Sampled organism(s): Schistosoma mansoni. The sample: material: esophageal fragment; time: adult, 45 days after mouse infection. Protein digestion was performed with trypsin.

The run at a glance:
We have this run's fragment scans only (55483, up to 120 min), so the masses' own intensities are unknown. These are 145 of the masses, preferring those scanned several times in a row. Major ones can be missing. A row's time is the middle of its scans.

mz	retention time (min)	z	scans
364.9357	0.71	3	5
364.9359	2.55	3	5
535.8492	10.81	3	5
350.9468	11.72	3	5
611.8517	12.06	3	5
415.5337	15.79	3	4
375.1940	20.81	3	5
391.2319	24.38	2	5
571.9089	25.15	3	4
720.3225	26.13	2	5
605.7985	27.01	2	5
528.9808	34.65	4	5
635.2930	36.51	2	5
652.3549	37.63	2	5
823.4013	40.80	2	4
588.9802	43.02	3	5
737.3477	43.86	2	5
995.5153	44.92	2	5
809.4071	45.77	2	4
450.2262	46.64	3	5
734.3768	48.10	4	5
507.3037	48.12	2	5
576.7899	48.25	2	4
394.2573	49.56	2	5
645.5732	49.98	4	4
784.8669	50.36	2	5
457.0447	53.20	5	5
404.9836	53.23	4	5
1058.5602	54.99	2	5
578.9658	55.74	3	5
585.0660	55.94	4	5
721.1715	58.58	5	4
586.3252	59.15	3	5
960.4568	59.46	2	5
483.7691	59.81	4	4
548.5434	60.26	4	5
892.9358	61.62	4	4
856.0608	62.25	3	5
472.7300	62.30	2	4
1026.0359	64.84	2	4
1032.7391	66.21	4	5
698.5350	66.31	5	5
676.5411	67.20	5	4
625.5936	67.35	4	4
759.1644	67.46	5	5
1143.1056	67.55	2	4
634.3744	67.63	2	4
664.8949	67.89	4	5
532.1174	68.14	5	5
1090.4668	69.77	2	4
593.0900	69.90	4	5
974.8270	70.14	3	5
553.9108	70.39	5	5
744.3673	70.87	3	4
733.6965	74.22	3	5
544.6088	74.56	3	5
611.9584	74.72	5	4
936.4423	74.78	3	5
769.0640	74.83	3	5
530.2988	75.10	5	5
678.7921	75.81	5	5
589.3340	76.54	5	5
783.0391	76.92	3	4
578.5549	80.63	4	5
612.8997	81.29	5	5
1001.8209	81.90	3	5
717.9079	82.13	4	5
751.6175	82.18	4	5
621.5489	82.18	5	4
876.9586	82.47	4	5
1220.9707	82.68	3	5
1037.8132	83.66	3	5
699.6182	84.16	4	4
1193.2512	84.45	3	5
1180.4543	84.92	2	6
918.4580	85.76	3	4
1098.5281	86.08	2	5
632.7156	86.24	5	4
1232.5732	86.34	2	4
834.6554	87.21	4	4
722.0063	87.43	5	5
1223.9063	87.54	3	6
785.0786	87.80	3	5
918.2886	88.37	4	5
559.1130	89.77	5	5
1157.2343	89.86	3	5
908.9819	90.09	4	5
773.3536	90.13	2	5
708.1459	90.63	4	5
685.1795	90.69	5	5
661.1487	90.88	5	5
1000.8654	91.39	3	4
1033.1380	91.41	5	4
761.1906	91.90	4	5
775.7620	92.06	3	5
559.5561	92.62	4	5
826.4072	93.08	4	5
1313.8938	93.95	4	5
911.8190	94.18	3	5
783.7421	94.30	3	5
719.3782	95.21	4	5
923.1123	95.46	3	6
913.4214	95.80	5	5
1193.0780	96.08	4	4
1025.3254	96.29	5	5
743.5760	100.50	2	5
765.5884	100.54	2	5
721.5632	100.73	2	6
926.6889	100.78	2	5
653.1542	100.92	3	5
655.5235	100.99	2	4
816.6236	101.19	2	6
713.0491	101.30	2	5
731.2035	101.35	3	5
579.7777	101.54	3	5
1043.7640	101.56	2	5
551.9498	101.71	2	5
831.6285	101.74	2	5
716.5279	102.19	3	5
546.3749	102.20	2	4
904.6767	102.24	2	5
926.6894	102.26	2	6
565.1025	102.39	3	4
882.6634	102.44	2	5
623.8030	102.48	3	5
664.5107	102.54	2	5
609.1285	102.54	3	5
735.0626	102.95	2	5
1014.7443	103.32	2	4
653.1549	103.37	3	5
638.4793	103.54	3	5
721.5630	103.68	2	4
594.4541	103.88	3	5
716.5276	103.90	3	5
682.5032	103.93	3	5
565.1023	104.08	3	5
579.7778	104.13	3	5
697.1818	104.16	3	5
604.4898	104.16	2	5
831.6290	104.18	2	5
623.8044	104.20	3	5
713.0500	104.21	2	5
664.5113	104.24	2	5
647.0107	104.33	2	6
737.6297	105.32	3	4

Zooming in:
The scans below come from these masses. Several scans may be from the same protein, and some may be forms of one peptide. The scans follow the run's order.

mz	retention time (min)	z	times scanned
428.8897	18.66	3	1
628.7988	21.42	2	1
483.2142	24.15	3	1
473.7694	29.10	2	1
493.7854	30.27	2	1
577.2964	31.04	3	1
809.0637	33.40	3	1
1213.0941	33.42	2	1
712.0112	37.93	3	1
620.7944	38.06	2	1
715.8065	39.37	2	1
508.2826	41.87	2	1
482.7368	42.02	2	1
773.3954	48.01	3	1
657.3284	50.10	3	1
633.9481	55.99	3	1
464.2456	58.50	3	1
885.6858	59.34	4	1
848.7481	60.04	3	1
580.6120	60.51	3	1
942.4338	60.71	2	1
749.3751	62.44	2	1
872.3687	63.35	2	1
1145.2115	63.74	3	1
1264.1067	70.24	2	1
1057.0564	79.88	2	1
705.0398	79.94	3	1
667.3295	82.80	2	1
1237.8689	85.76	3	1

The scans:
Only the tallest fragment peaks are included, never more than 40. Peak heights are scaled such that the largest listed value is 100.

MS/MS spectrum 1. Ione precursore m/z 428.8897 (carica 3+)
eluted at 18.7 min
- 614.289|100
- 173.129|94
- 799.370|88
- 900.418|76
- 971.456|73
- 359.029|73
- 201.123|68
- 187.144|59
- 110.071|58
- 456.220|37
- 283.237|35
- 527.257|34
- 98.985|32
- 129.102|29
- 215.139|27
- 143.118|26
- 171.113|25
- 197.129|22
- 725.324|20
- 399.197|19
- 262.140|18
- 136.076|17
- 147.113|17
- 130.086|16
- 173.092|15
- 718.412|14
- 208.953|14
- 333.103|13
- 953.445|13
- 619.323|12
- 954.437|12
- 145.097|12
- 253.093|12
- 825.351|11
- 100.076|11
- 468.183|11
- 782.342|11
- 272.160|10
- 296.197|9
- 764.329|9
Assignments: 147.113 y1 +K, 262.140 y2 +D, 399.197 y3 +H, 456.220 y4 +G, 527.257 y5 +A, 614.289 y6 +S, 799.370 y8 +GQ, 900.418 y9 +T, 971.456 y10 +A, 215.139 b2 +IT, 129.102 y1-H2O, 130.086 y1-NH3, 725.324 y7-NH3, 782.342 y8-NH3, 953.445 y10-H2O, 954.437 y10-NH3, 197.129 b2-H2O, 296.197 b3-H2O, 187.144 a2, 143.118 int(VA-CO), 145.097 int(AT-CO), 171.113 int(VA), 173.092 int(AT), 173.129 int(TV-CO), 201.123 int(TV), 253.093 int(HD), 272.160 int(TVA), 110.071 imm(H)
Interpretation: ITVATGQSAGHDK (99%)

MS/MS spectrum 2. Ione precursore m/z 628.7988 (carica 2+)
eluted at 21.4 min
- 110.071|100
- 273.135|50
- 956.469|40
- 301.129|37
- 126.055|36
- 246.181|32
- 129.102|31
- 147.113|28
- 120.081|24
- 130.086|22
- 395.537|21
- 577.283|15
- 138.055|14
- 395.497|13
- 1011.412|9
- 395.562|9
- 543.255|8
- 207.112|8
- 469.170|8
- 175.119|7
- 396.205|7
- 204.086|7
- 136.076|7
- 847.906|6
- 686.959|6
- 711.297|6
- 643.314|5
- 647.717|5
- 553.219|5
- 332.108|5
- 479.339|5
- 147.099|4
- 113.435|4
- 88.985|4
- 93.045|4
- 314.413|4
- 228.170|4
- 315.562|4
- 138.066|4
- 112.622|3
Assignments: 147.113 y1 +K, 246.181 y2 +V, 577.283 y5 +TDD, 956.469 y8 +LEH, 301.129 b2 +HY, 543.255 b4 +LE, 1011.412 b8, 129.102 y1-H2O, 130.086 y1-NH3, 228.170 y2-H2O, 396.205 b3-H2O, 273.135 a2, 332.108 int(TDD), 469.170 int(HTDD), 110.071 imm(H), 136.076 imm(Y)
Interpretation: HYLEHTDDVK (99%)

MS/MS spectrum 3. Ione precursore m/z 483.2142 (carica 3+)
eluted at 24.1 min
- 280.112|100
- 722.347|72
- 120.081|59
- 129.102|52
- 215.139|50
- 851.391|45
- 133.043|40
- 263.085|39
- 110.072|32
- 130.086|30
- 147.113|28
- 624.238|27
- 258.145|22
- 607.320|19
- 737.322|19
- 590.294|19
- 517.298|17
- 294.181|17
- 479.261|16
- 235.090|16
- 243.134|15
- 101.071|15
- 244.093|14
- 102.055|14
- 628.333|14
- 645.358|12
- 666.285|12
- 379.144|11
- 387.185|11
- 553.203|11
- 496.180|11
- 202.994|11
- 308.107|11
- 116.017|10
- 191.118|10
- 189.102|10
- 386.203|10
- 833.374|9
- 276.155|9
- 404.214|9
Assignments: 147.113 y1 +K, 276.155 y2 +E, 404.214 y3 +Q, 517.298 y4 +I, 645.358 y5 +Q, 308.107 b2 +C(cam)F, 379.144 b3 +A, 129.102 y1-H2O, 130.086 y1-NH3, 258.145 y2-H2O, 386.203 y3-H2O, 387.185 y3-NH3, 628.333 y5-NH3, 133.043 a1, 280.112 a2, 244.093 int(AGD), 496.180 int(DDHQ), 101.071 imm(Q), 102.055 imm(E), 110.072 imm(H), 120.081 imm(F)
Interpretation: C(cam)FAGDDHQIQEK (99%)
Likely also present: LEDQGQFK/2 at m/z 482.74, with 243.134 b2, 294.181 y2, 479.261 y4, 607.320 y5, 722.347 y6, 851.391 y7

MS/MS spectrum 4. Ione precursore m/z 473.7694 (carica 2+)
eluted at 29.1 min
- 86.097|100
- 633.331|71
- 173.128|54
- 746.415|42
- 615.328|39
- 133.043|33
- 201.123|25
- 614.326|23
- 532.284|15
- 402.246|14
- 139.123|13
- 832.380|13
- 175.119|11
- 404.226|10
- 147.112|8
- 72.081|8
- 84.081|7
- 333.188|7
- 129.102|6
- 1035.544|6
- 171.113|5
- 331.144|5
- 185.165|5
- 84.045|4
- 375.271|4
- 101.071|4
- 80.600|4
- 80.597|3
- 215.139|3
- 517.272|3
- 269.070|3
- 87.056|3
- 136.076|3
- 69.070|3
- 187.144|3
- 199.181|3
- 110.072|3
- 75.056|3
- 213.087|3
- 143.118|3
Assignments: 175.119 y1 +R, 333.188 y3 +GT, 404.226 y4 +A, 532.284 y5 +Q, 633.331 y6 +T, 746.415 y7 +I, 201.123 b2 +SL, 173.128 a2, 187.144 int(IT-CO), 215.139 int(IT), 84.045 imm(Q-NH3), 86.097 imm(L/I), 101.071 imm(Q)
Interpretation: SLITQAGTR (99%)
Likely also present: LGC(cam)PDLNR/2 at m/z 472.73, with 171.113 b2, 331.144 b3, 402.246 y3, 517.272 y4, 614.326 y5

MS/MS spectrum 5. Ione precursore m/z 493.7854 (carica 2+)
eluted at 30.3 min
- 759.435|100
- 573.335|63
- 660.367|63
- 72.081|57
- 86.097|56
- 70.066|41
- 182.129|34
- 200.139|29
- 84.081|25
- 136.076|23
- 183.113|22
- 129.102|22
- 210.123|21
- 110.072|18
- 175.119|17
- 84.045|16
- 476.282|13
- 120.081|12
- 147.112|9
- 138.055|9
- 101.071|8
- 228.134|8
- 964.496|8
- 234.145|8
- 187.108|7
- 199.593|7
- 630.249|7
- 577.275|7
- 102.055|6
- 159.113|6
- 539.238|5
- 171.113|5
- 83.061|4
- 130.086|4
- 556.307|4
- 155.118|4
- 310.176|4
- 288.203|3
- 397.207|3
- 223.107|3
Assignments: 175.119 y1 +R, 288.203 y2 +L, 476.282 y4 +ST, 573.335 y5 +P, 660.367 y6 +S, 759.435 y7 +V, 228.134 b2 +QV, 556.307 y5-NH3, 210.123 b2-H2O, 310.176 b3-NH3, 397.207 b4-NH3, 101.071 a1, 200.139 a2, 159.113 int(VS-CO), 187.108 int(VS), 70.066 imm(P), 72.081 imm(V), 84.045 imm(Q-NH3), 86.097 imm(L/I)
Interpretation: QVVSPSTLR (99%)

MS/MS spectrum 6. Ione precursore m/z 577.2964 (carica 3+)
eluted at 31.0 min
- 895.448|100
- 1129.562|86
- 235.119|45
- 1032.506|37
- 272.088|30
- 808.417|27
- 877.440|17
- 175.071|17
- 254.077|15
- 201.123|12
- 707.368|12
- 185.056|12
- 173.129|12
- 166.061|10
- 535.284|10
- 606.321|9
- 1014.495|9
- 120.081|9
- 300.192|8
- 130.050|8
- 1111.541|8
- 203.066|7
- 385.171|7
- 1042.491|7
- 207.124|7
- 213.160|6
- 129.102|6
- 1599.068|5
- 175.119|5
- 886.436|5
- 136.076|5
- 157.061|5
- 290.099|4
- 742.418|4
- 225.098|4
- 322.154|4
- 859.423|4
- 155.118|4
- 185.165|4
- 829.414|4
Assignments: 175.119 y1 +R, 535.284 y5, 606.321 y6 +A, 707.368 y7 +T, 808.417 y8 +T, 895.448 y9 +S, 1032.506 y10 +H, 1129.562 y11 +P, 203.066 b2 +DS, 290.099 b3 +S, 877.440 y9-H2O, 1014.495 y10-H2O, 1111.541 y11-H2O, 185.056 b2-H2O, 272.088 b3-H2O, 385.171 b4-H2O, 175.071 a2, 173.129 int(SL-CO), 185.165 int(LV-CO), 201.123 int(SL), 207.124 int(PH-CO), 213.160 int(LV), 225.098 int(HS), 235.119 int(PH), 300.192 int(SLV)
Interpretation: DSSLVVPHSTTASTTAR (99%)

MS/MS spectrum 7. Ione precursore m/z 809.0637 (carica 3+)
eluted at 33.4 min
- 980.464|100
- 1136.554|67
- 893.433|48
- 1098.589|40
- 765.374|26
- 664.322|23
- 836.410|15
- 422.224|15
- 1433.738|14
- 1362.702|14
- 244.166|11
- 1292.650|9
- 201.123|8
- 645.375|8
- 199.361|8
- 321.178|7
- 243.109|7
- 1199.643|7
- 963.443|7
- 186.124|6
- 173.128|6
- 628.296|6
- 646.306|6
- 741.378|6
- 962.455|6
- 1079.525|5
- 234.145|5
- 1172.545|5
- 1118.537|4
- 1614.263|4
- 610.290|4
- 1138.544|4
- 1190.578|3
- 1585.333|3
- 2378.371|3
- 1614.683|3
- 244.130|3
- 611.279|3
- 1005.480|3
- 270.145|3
Assignments: 234.145 y2 +SK, 321.178 y3 +S, 422.224 y4 +T, 765.374 y7 +TNQ, 836.410 y8 +A, 893.433 y9 +G, 980.464 y10 +S, 1079.525 y11 +V, 1136.554 y12 +G, 1292.650 y14 +GV, 201.123 b2 +LS, 1005.480 b10, 962.455 y10-H2O, 963.443 y10-NH3, 1118.537 y12-H2O, 270.145 b3-H2O, 646.306 b7-H2O, 1172.545 b12-H2O, 173.128 a2, 243.109 int(NQ), 244.130 int(GVS)
Interpretation: LSSSSTTLNNQGVGVSGATNQTSSK (99%)

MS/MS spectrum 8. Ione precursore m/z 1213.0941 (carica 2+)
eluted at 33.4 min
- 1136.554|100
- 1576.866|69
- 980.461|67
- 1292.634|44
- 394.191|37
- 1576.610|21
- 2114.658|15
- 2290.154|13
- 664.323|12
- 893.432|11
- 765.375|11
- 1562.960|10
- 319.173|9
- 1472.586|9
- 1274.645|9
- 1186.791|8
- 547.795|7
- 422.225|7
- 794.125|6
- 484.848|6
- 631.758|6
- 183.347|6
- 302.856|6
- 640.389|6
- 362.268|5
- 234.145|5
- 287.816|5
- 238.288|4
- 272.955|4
Same neutral mass as scan 7, at another charge and at about the same time. Shared peaks include that scan's y2, y4, y7, y9, y10, y12 and y14.
Assignments: 234.145 y2 +SK, 422.225 y4 +TS, 765.375 y7 +TNQ, 893.432 y9 +GA, 980.461 y10 +S, 1136.554 y12 +GV, 1292.634 y14 +GV, 664.323 b7, 1274.645 y14-H2O
Interpretation: LSSSSTTLNNQGVGVSGATNQTSSK (90%)

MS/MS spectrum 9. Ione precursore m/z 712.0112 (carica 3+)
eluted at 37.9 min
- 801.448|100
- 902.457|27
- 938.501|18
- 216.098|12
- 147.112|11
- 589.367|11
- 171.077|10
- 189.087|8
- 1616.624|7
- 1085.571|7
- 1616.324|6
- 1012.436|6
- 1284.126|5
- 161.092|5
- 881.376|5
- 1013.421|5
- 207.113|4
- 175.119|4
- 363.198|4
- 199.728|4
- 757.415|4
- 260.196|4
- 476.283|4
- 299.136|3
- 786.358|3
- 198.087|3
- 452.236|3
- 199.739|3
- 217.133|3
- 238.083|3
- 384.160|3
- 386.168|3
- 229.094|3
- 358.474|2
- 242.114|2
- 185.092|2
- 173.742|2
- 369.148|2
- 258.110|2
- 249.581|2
Assignments: 175.119 y1 +R, 363.198 y3 +TS, 476.283 y4 +I, 589.367 y5 +I, 801.448 y7 +PD, 938.501 y8 +H, 1085.571 y9 +F, 189.087 b2 +ST, 171.077 b2-H2O, 386.168 b4-H2O, 161.092 a2, 198.087 int(TN-H2O), 216.098 int(TN), 229.094 int(NN)
Interpretation: STNTASTGTNNFHPDIITSR (90%)

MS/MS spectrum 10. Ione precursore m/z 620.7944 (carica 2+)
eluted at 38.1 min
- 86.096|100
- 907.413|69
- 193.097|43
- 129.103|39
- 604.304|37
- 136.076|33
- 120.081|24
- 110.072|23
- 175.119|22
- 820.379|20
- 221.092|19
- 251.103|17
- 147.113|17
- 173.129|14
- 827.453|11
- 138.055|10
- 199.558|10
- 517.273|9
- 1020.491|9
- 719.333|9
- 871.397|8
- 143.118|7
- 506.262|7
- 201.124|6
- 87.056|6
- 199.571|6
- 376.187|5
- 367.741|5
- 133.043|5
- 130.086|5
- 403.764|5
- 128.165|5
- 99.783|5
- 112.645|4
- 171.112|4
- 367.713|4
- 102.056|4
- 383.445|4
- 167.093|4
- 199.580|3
Assignments: 175.119 y1 +R, 517.273 y5, 604.304 y6 +S, 719.333 y7 +D, 820.379 y8 +T, 907.413 y9 +S, 1020.491 y10 +L, 221.092 b2 +GY, 193.097 a2, 143.118 int(GL-CO), 171.112 int(GL), 173.129 int(LS-CO), 201.124 int(LS), 86.096 imm(L/I), 136.076 imm(Y)
Interpretation: GYLSTDSGLGDR (99%)

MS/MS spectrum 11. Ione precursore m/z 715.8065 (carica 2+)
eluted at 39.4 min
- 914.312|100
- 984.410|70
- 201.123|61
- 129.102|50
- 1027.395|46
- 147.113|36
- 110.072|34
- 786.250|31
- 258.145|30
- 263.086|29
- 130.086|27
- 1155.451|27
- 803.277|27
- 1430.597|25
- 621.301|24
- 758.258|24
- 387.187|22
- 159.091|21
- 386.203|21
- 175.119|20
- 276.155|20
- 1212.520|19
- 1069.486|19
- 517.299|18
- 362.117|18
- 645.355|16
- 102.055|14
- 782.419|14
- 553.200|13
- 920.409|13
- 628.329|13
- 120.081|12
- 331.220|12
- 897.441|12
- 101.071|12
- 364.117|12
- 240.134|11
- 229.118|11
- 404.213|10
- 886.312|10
Compared with scan 3, the neutral mass is about 17.02 Da lighter. The peaks in common include scan 3's y1, y2, y3, y4 and y5. Moved by the same mass: scan 3's b3 to 362.117.
Assignments: 147.113 y1 +K, 276.155 y2 +E, 404.213 y3 +Q, 517.299 y4 +I, 645.355 y5 +Q, 782.419 y6 +H, 897.441 y7 +D, 1069.486 y9 +GD, 362.117 b3 +C(pyrocam)FA, 786.250 b7, 914.312 b8 +Q, 1027.395 b9 +I, 1155.451 b10 +Q, 129.102 y1-H2O, 130.086 y1-NH3, 258.145 y2-H2O, 386.203 y3-H2O, 387.187 y3-NH3, 628.329 y5-NH3, 263.086 a2, 758.258 a7, 886.312 a8, 1430.597 parent, 101.071 imm(Q), 102.055 imm(E), 110.072 imm(H), 120.081 imm(F)
Interpretation: C(pyrocam)FAGDDHQIQEK (70%)

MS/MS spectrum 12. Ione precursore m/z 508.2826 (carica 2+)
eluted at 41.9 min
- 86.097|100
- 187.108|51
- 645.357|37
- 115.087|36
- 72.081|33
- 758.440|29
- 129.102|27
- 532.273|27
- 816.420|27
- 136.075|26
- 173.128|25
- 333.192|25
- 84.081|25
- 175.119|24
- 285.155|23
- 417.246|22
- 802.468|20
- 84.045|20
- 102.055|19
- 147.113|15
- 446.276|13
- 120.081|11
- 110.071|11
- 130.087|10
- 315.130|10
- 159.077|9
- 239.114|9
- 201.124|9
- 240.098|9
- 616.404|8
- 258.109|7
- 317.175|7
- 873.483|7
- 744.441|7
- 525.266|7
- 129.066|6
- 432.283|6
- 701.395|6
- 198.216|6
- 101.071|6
Assignments: 147.113 y1 +K, 333.192 y2 +W, 446.276 y3 +I, 744.441 y6 +NAI, 873.483 y7 +E, 129.102 y1-H2O, 130.087 y1-NH3, 115.087 a2, 315.130 int(AEN), 84.045 imm(E-H2O), 84.081 imm(K-NH3), 86.097 imm(L/I), 102.055 imm(E)
Interpretation: AAENAIIWK (99%)

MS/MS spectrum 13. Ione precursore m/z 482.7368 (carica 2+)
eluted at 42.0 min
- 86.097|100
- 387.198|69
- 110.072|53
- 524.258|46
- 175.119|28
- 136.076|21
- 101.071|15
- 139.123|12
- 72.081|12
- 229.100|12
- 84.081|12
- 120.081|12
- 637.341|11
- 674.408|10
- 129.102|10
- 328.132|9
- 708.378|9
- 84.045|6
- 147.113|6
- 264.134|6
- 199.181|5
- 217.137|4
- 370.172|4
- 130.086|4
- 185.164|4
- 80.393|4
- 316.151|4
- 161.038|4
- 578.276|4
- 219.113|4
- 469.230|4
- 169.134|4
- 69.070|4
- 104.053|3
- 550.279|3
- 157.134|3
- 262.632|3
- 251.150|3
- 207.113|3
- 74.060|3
Assignments: 175.119 y1 +R, 387.198 y3 +PD, 524.258 y4 +H, 262.632 y4^2, 637.341 y5 +I, 708.378 y6 +A, 328.132 b3 +C(pyrocam)IA, 578.276 b5 +IH, 370.172 y3-NH3, 229.100 a2, 550.279 a5, 251.150 int(IH), 86.097 imm(L/I), 110.072 imm(H)
Interpretation: C(pyrocam)IAIHPDR (75%)

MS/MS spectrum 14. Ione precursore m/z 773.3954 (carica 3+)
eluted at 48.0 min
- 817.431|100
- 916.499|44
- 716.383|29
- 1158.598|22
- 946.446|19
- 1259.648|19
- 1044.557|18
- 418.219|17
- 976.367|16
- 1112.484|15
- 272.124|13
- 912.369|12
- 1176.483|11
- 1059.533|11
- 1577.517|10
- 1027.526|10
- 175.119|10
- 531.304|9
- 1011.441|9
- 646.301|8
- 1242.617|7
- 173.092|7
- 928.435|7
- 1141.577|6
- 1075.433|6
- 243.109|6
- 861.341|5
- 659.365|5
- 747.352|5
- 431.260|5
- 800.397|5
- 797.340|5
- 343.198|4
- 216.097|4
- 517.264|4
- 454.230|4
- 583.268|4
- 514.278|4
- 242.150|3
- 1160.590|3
Assignments: 175.119 y1 +R, 418.219 y3 +GW, 531.304 y4 +I, 659.365 y5 +Q, 716.383 y6 +G, 817.431 y7 +T, 916.499 y8 +V, 1044.557 y9 +Q, 1158.598 y10 +N, 1259.648 y11 +T, 173.092 b2 +TA, 517.264 b5 +SKE, 646.301 b6 +E, 747.352 b7 +T, 946.446 b9 +AQ, 1059.533 b10 +I, 514.278 y4-NH3, 800.397 y7-NH3, 1027.526 y9-NH3, 1141.577 y10-NH3, 1242.617 y11-NH3, 928.435 b9-H2O, 216.097 int(TN), 242.150 int(QI), 243.109 int(NQ), 343.198 int(QIT)
Interpretation: TASKEETAQITNQVTGQIGWR (99%)
Likely also present: VGDVTVDM(ox)MYGGMR/2 at m/z 773.84, with 272.124 b3, 583.268 y5, 861.341 y7, 976.367 y8, 1075.433 y9, 1176.483 y10

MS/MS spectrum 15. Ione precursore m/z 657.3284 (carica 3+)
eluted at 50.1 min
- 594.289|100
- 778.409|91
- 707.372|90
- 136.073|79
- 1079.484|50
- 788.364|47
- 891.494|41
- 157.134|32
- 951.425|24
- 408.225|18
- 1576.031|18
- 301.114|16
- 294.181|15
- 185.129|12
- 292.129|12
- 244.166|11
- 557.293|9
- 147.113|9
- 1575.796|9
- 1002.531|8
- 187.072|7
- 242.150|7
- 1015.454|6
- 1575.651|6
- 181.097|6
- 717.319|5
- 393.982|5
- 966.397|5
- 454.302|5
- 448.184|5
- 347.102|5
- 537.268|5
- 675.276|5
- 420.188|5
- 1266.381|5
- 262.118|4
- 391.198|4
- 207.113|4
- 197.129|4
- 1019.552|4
Assignments: 147.113 y1 +K, 294.181 y2 +F, 408.225 y3 +N, 537.268 y4 +E, 594.289 y5 +G, 707.372 y6 +I, 778.409 y7 +A, 891.494 y8 +I, 1019.552 y9 +Q, 557.293 b5, 717.319 b6 +C(cam), 788.364 b7 +A, 951.425 b8 +Y, 1079.484 b9 +Q, 391.198 y3-NH3, 1002.531 y9-NH3, 157.134 int(IA-CO), 185.129 int(IA), 187.072 int(AD), 242.150 int(QI), 262.118 int(NF), 292.129 int(YQ), 301.114 int(GEN), 347.102 int(ADC(cam)), 448.184 int(GENF)
Interpretation: IKEADC(cam)AYQIAIGENFK (99%)

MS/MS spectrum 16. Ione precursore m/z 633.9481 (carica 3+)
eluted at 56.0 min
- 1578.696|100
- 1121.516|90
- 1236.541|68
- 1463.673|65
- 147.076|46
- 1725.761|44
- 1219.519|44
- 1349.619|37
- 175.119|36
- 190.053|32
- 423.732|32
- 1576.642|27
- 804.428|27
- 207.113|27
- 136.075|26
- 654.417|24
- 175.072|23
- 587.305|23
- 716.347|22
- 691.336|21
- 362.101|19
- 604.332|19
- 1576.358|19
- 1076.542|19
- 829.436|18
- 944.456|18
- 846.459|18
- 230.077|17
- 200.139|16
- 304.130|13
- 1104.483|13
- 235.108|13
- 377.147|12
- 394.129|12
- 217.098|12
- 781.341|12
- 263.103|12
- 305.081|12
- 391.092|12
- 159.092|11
Assignments: 175.119 y1 +R, 604.332 y4 +SWR, 846.459 y6 +LE, 423.732 y6^2, 1121.516 y8 +C(cam)D, 1236.541 y9 +D, 1349.619 y10 +I, 1463.673 y11 +N, 1578.696 y12 +D, 1725.761 y13 +F, 175.072 b2 +SS, 587.305 y4-NH3, 716.347 y5-NH3, 829.436 y6-NH3, 944.456 y7-NH3, 1104.483 y8-NH3, 1219.519 y9-NH3, 781.341 y12-NH3^2, 304.130 b3-H2O, 147.076 a2, 207.113 int(SF-CO), 217.098 int(SF-H2O), 230.077 int(DN), 235.108 int(SF), 263.103 int(FD), 377.147 int(FDN), 391.092 int(DC(cam)D), 159.092 imm(W)
Interpretation: SSFDNIDC(cam)DLESWRR (99%)

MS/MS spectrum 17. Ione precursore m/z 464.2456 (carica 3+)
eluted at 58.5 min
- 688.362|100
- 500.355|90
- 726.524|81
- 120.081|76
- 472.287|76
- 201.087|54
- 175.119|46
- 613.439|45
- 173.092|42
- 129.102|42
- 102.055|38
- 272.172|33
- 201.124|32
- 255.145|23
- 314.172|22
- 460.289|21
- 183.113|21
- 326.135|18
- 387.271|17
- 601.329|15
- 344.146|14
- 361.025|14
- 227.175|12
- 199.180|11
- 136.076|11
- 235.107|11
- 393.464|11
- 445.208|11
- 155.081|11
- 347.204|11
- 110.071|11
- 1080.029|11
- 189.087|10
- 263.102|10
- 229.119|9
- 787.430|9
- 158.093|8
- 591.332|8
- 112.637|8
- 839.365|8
Assignments: 175.119 y1 +R, 272.172 y2 +P, 472.287 y4 +SL, 601.329 y5 +E, 688.362 y6 +S, 787.430 y7 +V, 229.119 b2 +EV, 344.146 b3 +D, 158.093 y1-NH3, 255.145 y2-NH3, 326.135 b3-H2O, 102.055 a1, 201.124 a2, 235.107 int(DF-CO), 263.102 int(DF), 120.081 imm(F)
Interpretation: EVDFIVSESLPR (99%)

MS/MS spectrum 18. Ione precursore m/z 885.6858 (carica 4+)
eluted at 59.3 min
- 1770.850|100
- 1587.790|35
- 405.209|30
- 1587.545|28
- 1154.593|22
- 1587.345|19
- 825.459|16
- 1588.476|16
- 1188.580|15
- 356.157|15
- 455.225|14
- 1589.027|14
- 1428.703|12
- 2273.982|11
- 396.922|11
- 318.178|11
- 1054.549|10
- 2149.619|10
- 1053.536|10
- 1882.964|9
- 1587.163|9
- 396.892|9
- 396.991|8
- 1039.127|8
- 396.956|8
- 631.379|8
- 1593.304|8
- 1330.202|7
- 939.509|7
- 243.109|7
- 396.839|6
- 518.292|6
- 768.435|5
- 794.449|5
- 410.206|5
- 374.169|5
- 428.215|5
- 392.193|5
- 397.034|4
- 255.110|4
Assignments: 318.178 y4, 405.209 y5 +S, 518.292 y6 +I, 631.379 y7 +L, 768.435 y8 +H, 825.459 y9 +G, 939.509 y10 +N, 1053.536 y11 +N, 1154.593 y12 +T, 374.169 b4, 255.110 b3-H2O, 356.157 b4-H2O, 455.225 b5-H2O
Interpretation: GTNTVNQIC(cam)QGVHEGGIFSLC(cam)LTNNGHLISGGGK (90%)

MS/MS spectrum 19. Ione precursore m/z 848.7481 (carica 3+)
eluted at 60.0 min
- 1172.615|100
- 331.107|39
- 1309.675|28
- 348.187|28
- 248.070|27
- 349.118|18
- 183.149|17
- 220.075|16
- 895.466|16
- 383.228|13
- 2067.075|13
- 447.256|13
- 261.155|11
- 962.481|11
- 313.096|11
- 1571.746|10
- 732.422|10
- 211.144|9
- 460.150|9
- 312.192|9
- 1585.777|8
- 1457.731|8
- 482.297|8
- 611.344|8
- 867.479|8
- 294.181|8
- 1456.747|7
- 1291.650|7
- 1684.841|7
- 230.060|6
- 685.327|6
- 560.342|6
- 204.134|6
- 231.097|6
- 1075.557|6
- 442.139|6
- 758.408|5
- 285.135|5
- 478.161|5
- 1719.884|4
Assignments: 204.134 y2 +GK, 261.155 y3 +G, 348.187 y4 +S, 447.256 y5 +V, 560.342 y6 +L, 732.422 y8 +AT, 962.481 y10 +DD, 1075.557 y11 +L, 1172.615 y12 +P, 1309.675 y13 +H, 1456.747 y14 +F, 1585.777 y15 +E, 1684.841 y16 +V, 2067.075 y20, 248.070 b2 +C(cam)S, 349.118 b3 +T, 478.161 b4 +E, 230.060 b2-H2O, 331.107 b3-H2O, 460.150 b4-H2O, 220.075 a2, 183.149 int(PI-CO), 211.144 int(PI), 231.097 int(TE), 285.135 int(FH), 294.181 int(PIT-H2O), 312.192 int(PIT), 383.228 int(PITA), 482.297 int(PITAV), 611.344 int(PITAVE)
Interpretation: C(cam)STEPITAVEFHPLDDATLVSGGK (99%)

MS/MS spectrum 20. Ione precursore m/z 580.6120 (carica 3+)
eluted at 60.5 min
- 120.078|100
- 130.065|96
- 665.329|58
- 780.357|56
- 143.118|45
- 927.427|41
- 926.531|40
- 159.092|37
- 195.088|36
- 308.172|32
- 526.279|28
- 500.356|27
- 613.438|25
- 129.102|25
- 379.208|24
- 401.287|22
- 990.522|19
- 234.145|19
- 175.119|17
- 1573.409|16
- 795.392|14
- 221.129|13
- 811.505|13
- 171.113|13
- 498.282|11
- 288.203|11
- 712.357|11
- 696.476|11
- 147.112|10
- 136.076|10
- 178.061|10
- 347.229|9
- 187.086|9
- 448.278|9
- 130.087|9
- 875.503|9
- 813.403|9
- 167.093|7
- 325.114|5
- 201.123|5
Assignments: 147.112 y1 +K, 234.145 y2 +S, 347.229 y3 +L, 448.278 y4 +T, 665.329 y6 +GC(cam), 780.357 y7 +D, 927.427 y8 +F, 195.088 b2 +GH, 308.172 b3 +L, 379.208 b4 +A, 526.279 b5 +F, 712.357 b6 +W, 813.403 b7 +T, 129.102 y1-H2O, 130.087 y1-NH3, 795.392 b7-H2O, 167.093 a2, 498.282 a5, 201.123 int(LS), 120.078 imm(F), 159.092 imm(W)
Interpretation: GHLAFWTFDGC(cam)TLSK (99%)
Likely also present: GLDDM(ox)LVLLR/2 at m/z 580.82, with 171.113 b2, 175.119 y1, 288.203 y2, 401.287 y3, 500.356 y4, 613.438 y5, 875.503 y7

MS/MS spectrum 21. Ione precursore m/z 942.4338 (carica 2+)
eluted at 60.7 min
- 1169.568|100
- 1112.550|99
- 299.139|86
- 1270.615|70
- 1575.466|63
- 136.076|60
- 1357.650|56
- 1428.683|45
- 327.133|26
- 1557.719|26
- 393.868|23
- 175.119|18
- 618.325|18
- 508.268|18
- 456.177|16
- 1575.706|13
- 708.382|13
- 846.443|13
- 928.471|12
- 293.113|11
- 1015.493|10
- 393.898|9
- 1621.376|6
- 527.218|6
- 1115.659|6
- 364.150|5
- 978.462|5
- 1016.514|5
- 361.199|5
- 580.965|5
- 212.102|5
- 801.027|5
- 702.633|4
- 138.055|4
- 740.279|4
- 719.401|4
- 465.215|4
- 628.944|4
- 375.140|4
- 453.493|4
Assignments: 175.119 y1 +R, 361.199 y2 +W, 508.268 y3 +F, 708.382 y5 +TV, 928.471 y7 +GY, 1015.493 y8 +S, 1112.550 y9 +P, 1169.568 y10 +G, 1270.615 y11 +T, 1357.650 y12 +S, 1428.683 y13 +A, 1557.719 y14 +E, 327.133 b2 +YY, 456.177 b3 +E, 527.218 b4 +A, 299.139 a2, 293.113 int(YE), 364.150 int(YEA), 136.076 imm(Y)
Interpretation: YYEASTGPSGYTVFWR (99%)

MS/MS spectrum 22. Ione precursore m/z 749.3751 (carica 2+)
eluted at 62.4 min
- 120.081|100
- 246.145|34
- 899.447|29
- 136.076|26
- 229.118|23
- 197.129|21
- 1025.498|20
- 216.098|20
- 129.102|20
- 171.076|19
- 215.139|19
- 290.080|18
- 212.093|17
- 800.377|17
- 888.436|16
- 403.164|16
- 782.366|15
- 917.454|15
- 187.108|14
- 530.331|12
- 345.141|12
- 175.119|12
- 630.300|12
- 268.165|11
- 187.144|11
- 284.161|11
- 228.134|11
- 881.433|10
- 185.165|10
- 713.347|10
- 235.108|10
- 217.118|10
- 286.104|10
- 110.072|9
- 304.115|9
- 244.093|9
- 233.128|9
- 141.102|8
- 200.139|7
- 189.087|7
Assignments: 246.145 y2 +NL, 215.139 b2 +LT, 630.300 b6, 917.454 b9 +TSV, 228.134 y2-H2O, 229.118 y2-NH3, 197.129 b2-H2O, 268.165 b3-H2O, 713.347 b7-H2O, 800.377 b8-H2O, 899.447 b9-H2O, 187.144 a2, 171.076 int(TS-H2O), 187.108 int(SV), 189.087 int(TS), 216.098 int(TN), 235.108 int(FS), 244.093 int(DQ), 345.141 int(TDQ), 120.081 imm(F)
Interpretation: LTATDQTSVFSTNL (90%)

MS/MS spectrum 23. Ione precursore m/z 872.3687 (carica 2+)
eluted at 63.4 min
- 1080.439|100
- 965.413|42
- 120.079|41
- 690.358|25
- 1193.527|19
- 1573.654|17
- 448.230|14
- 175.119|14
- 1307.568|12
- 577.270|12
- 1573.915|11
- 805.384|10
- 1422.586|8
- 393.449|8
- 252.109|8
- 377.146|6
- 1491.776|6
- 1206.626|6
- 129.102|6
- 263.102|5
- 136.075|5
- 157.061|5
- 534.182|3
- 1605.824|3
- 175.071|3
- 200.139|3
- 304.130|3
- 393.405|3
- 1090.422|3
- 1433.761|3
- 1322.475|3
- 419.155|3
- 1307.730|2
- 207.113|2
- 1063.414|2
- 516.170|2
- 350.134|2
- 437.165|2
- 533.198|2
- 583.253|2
Against scan 16, this peptide measures about 156.10 Da lighter. The peaks in common include that scan's b2 and y1. Moved by the same mass: that scan's y4 to 448.230 (y3 here), y6 to 690.358 (y5 here), y8 to 965.413 (y7 here), y9 to 1080.439 (y8 here), y10 to 1193.527 (y9 here).
Assignments: 175.119 y1 +R, 448.230 y3 +SW, 577.270 y4 +E, 690.358 y5 +L, 805.384 y6 +D, 965.413 y7 +C(cam), 1080.439 y8 +D, 1193.527 y9 +I, 1307.568 y10 +N, 1422.586 y11 +D, 175.071 b2 +SS, 437.165 b4 +FD, 1063.414 y8-NH3, 157.061 b2-H2O, 304.130 b3-H2O, 419.155 b4-H2O, 533.198 b5-H2O, 534.182 b5-NH3, 263.102 int(FD), 350.134 int(SFD), 377.146 int(FDN), 120.079 imm(F)
Interpretation: SSFDNIDC(cam)DLESWR (99%)

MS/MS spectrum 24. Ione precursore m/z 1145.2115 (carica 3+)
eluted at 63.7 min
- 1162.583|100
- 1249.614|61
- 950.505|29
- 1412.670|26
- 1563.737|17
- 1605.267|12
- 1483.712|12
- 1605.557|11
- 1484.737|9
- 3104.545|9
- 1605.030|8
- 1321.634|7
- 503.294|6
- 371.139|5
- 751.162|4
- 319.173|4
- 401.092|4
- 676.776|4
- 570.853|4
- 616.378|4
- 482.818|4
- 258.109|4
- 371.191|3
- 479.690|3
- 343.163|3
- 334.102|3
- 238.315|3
Assignments: 319.173 y3 +GSR, 503.294 y5 +AL, 616.378 y6 +L, 950.505 y9 +GNY, 1162.583 y11 +PD, 1249.614 y12 +S, 1412.670 y13 +Y, 1483.712 y14 +A, 258.109 b2 +QE, 371.191 b3 +I, 1321.634 b13, 343.163 int(DGLG)
Interpretation: QEIIAAHSDGLGEQIEC(cam)VAYSPDGNYLALGSR (90%)

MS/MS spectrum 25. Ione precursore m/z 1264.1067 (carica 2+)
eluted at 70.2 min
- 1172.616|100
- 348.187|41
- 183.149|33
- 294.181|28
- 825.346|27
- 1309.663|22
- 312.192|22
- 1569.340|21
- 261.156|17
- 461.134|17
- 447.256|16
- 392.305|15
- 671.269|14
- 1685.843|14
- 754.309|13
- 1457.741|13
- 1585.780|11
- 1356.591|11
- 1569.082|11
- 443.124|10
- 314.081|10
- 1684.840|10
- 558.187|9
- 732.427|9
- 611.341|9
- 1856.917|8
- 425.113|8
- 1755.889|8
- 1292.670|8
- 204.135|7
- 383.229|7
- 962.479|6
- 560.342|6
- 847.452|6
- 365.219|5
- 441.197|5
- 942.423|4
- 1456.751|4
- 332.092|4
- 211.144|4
Against scan 19, this peptide measures about 17.02 Da lighter. Shared peaks include scan 19's y6, y8, y10, y12, y13, y14, y15 and y16. Shifted by that mass: that scan's b3 to 332.092, b4 to 461.134.
Assignments: 204.135 y2 +GK, 261.156 y3 +G, 348.187 y4 +S, 447.256 y5 +V, 560.342 y6 +L, 732.427 y8 +AT, 847.452 y9 +D, 962.479 y10 +D, 1172.616 y12 +PL, 1309.663 y13 +H, 1456.751 y14 +F, 1585.780 y15 +E, 1684.840 y16 +V, 1755.889 y17 +A, 332.092 b3 +C(pyrocam)ST, 461.134 b4 +E, 558.187 b5 +P, 671.269 b6 +I, 942.423 b9 +TAV, 314.081 b3-H2O, 443.124 b4-H2O, 754.309 b7-H2O, 825.346 b8-H2O, 183.149 int(PI-CO), 211.144 int(PI), 294.181 int(PIT-H2O), 312.192 int(PIT), 383.229 int(PITA), 441.197 int(PLDD), 611.341 int(PITAVE), 1685.843 y16+i
Interpretation: C(pyrocam)STEPITAVEFHPLDDATLVSGGK (70%)

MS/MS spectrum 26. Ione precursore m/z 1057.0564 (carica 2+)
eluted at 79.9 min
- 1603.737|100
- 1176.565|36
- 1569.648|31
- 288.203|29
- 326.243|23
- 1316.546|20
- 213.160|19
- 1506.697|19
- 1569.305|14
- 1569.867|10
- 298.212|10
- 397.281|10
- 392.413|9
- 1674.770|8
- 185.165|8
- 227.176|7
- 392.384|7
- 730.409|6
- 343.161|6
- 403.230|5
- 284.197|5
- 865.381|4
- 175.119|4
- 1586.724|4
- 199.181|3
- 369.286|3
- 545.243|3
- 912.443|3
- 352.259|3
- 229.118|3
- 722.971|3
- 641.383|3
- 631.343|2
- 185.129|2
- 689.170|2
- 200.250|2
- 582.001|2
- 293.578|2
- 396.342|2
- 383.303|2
Assignments: 175.119 y1 +R, 288.203 y2 +I, 403.230 y3 +D, 631.343 y5 +LD, 730.409 y6 +V, 1506.697 y12, 1603.737 y13 +P, 1674.770 y14 +A, 213.160 b2 +LV, 326.243 b3 +L, 1586.724 y13-NH3, 185.165 a2, 185.129 int(LA), 199.181 int(LL-CO), 227.176 int(LL), 229.118 int(EV), 298.212 int(LLA), 343.161 int(NEV), 397.281 int(VLLA)
Interpretation: LVLLAPPC(cam)EFNEVLDDIR (99%)

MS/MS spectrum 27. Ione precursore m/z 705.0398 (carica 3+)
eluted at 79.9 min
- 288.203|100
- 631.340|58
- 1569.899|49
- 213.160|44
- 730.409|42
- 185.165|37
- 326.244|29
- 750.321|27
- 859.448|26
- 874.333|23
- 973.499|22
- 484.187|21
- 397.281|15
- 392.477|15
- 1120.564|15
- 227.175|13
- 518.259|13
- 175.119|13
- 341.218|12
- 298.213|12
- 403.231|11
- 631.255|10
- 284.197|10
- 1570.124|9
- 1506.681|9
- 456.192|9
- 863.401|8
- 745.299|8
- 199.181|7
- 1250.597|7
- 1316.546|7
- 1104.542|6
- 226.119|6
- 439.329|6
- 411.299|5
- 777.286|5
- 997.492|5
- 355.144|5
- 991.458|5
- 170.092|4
Same neutral mass as scan 26, at another charge and at about the same time. The peaks in common include scan 26's b2, b3, y1, y2, y3, y5, y6 and y12.
Assignments: 175.119 y1 +R, 288.203 y2 +I, 403.231 y3 +D, 518.259 y4 +D, 631.340 y5 +L, 730.409 y6 +V, 859.448 y7 +E, 973.499 y8 +N, 1120.564 y9 +F, 1506.681 y12 +PC(cam)E, 213.160 b2 +LV, 326.244 b3 +L, 439.329 b4 +L, 185.165 a2, 199.181 int(LL-CO), 227.175 int(LL), 298.213 int(LLA), 355.144 int(PPC(cam)), 397.281 int(VLLA), 484.187 int(PPC(cam)E), 631.255 int(PPC(cam)EF), 745.299 int(PPC(cam)EFN), 777.286 int(PC(cam)EFNE)
Interpretation: LVLLAPPC(cam)EFNEVLDDIR (99%)
Likely also present: NMPQVLNTLLQLGTEC(cam)QR/3 at m/z 705.69, with 750.321 y6, 863.401 y7, 991.458 y8, 1104.542 y9

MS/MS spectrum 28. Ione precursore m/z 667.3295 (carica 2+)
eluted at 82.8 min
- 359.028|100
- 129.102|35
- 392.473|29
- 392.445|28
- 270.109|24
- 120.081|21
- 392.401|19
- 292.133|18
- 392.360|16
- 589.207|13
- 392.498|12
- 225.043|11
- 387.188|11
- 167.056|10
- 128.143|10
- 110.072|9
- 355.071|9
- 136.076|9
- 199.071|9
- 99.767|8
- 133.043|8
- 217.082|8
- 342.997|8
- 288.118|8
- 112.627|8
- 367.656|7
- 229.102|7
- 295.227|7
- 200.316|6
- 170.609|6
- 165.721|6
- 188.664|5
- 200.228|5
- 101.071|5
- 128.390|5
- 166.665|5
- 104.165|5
Assignments: 292.133 y2 +C(cam)I, 217.082 b2 +DT, 288.118 b3 +A, 387.188 b4 +V, 199.071 b2-H2O, 270.109 b3-H2O, 101.071 imm(Q), 133.043 imm(C(cam))
Interpretation: DTAVLQWEVC(cam)I (90%)

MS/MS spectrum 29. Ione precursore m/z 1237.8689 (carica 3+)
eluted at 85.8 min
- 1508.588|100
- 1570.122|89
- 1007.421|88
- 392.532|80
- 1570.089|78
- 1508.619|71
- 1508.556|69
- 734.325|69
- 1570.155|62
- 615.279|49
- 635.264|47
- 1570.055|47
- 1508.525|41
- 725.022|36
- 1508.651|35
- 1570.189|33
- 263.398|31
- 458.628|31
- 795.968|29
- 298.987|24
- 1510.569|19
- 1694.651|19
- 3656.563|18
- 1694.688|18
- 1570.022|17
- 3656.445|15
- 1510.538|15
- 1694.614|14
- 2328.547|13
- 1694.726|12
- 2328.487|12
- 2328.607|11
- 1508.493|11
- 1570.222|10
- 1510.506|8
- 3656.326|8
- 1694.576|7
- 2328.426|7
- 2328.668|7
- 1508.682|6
Assignments: 635.264 y5, 734.325 y6 +V, 1007.421 y9 +GTD, 1508.588 y14, 1694.688 y15 +W, 615.279 b5
Interpretation: DLEWASQTC(cam)TLGWEVAGIWPSDSDGTDVNAC(cam)DR (60%)

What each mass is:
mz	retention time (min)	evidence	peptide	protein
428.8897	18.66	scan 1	ITVATGQSAGHDK	Putative WD-repeat protein (A0A3Q0KRN3)
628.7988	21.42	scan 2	HYLEHTDDVK	Putative WD-repeat protein (A0A3Q0KRN3)
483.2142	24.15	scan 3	C(cam)FAGDDHQIQEK	F-actin-capping protein subunit alpha (G4LVU9)
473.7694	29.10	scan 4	SLITQAGTR	MHD domain-containing protein (A0A5K4FE49)
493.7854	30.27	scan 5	QVVSPSTLR	Putative WD-repeat protein (A0A3Q0KRN3)
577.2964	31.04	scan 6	DSSLVVPHSTTASTTAR	Putative WD-repeat protein (A0A3Q0KRN3)
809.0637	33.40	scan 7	LSSSSTTLNNQGVGVSGATNQTSSK	a variant or close relative of Putative WD-repeat protein (A0A3Q0KRN3)
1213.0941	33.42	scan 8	LSSSSTTLNNQGVGVSGATNQTSSK	a variant or close relative of Putative WD-repeat protein (A0A3Q0KRN3)
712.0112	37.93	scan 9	STNTASTGTNNFHPDIITSR	Actin-binding LIM protein 1 (A0A5K4FA43)
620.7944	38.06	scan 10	GYLSTDSGLGDR	Actin-binding LIM protein 1 (A0A5K4FA43)
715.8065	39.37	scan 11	C(pyrocam)FAGDDHQIQEK (uncertain)	F-actin-capping protein subunit alpha (G4LVU9), if the peptide is right
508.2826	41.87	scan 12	AAENAIIWK	MHD domain-containing protein (A0A5K4FE49)
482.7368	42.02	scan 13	C(pyrocam)IAIHPDR (uncertain)	Putative WD-repeat protein (A0A3Q0KRN3), if the peptide is right
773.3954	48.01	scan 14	TASKEETAQITNQVTGQIGWR	MHD domain-containing protein (A0A5K4FE49)
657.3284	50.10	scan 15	IKEADC(cam)AYQIAIGENFK	F-actin-capping protein subunit alpha (G4LVU9)
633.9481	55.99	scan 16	SSFDNIDC(cam)DLESWRR	F-actin-capping protein subunit alpha (G4LVU9)
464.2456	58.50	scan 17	EVDFIVSESLPR	F-actin-capping protein subunit alpha (G4LVU9)
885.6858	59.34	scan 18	GTNTVNQIC(cam)QGVHEGGIFSLC(cam)LTNNGHLISGGGK	Putative WD-repeat protein (A0A3Q0KRN3)
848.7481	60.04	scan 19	C(cam)STEPITAVEFHPLDDATLVSGGK	Putative WD-repeat protein (A0A3Q0KRN3)
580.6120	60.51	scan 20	GHLAFWTFDGC(cam)TLSK	Putative WD-repeat protein (A0A3Q0KRN3)
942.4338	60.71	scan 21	YYEASTGPSGYTVFWR	Putative WD-repeat protein (A0A3Q0KRN3)
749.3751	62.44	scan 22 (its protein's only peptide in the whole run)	LTATDQTSVFSTNL	Putative eukaryotic translation initiation factor 4b/4h (G4VM15) (rests on one peptide)
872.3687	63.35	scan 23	SSFDNIDC(cam)DLESWR	F-actin-capping protein subunit alpha (G4LVU9)
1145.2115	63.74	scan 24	QEIIAAHSDGLGEQIEC(cam)VAYSPDGNYLALGSR	Putative WD-repeat protein (A0A3Q0KRN3)
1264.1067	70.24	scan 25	C(pyrocam)STEPITAVEFHPLDDATLVSGGK (uncertain)	Putative WD-repeat protein (A0A3Q0KRN3), if the peptide is right
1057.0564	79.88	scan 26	LVLLAPPC(cam)EFNEVLDDIR	F-actin-capping protein subunit alpha (G4LVU9)
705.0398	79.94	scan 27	LVLLAPPC(cam)EFNEVLDDIR	F-actin-capping protein subunit alpha (G4LVU9)
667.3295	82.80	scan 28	DTAVLQWEVC(cam)I	Putative WD-repeat protein (A0A3Q0KRN3)
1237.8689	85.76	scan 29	DLEWASQTC(cam)TLGWEVAGIWPSDSDGTDVNAC(cam)DR (uncertain)	Putative WD-repeat protein (A0A3Q0KRN3), if the peptide is right

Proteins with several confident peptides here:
- Scans 1, 2, 5, 6, 7, 8, 18, 19, 20, 21, 24 and 28: 11 peptides of Putative WD-repeat protein (A0A3Q0KRN3) or of its close relatives. Scans 13, 25 and 29 may belong here too.
- Scans 3, 15, 16, 17, 23, 26 and 27: 6 peptides of F-actin-capping protein subunit alpha (G4LVU9). These scans cover residues 18-47, 112-126, 217-228 and 238-254 of its 295 residues. Scan 11 may belong here too.
- Scans 4, 12 and 14: 3 peptides of MHD domain-containing protein (A0A5K4FE49). These scans cover residues 43-72 and 254-262 of its 344 residues.
- Scans 9 and 10: 2 peptides of Actin-binding LIM protein 1 (A0A5K4FA43). These scans cover residues 206-217 and 355-374 of its 928 residues.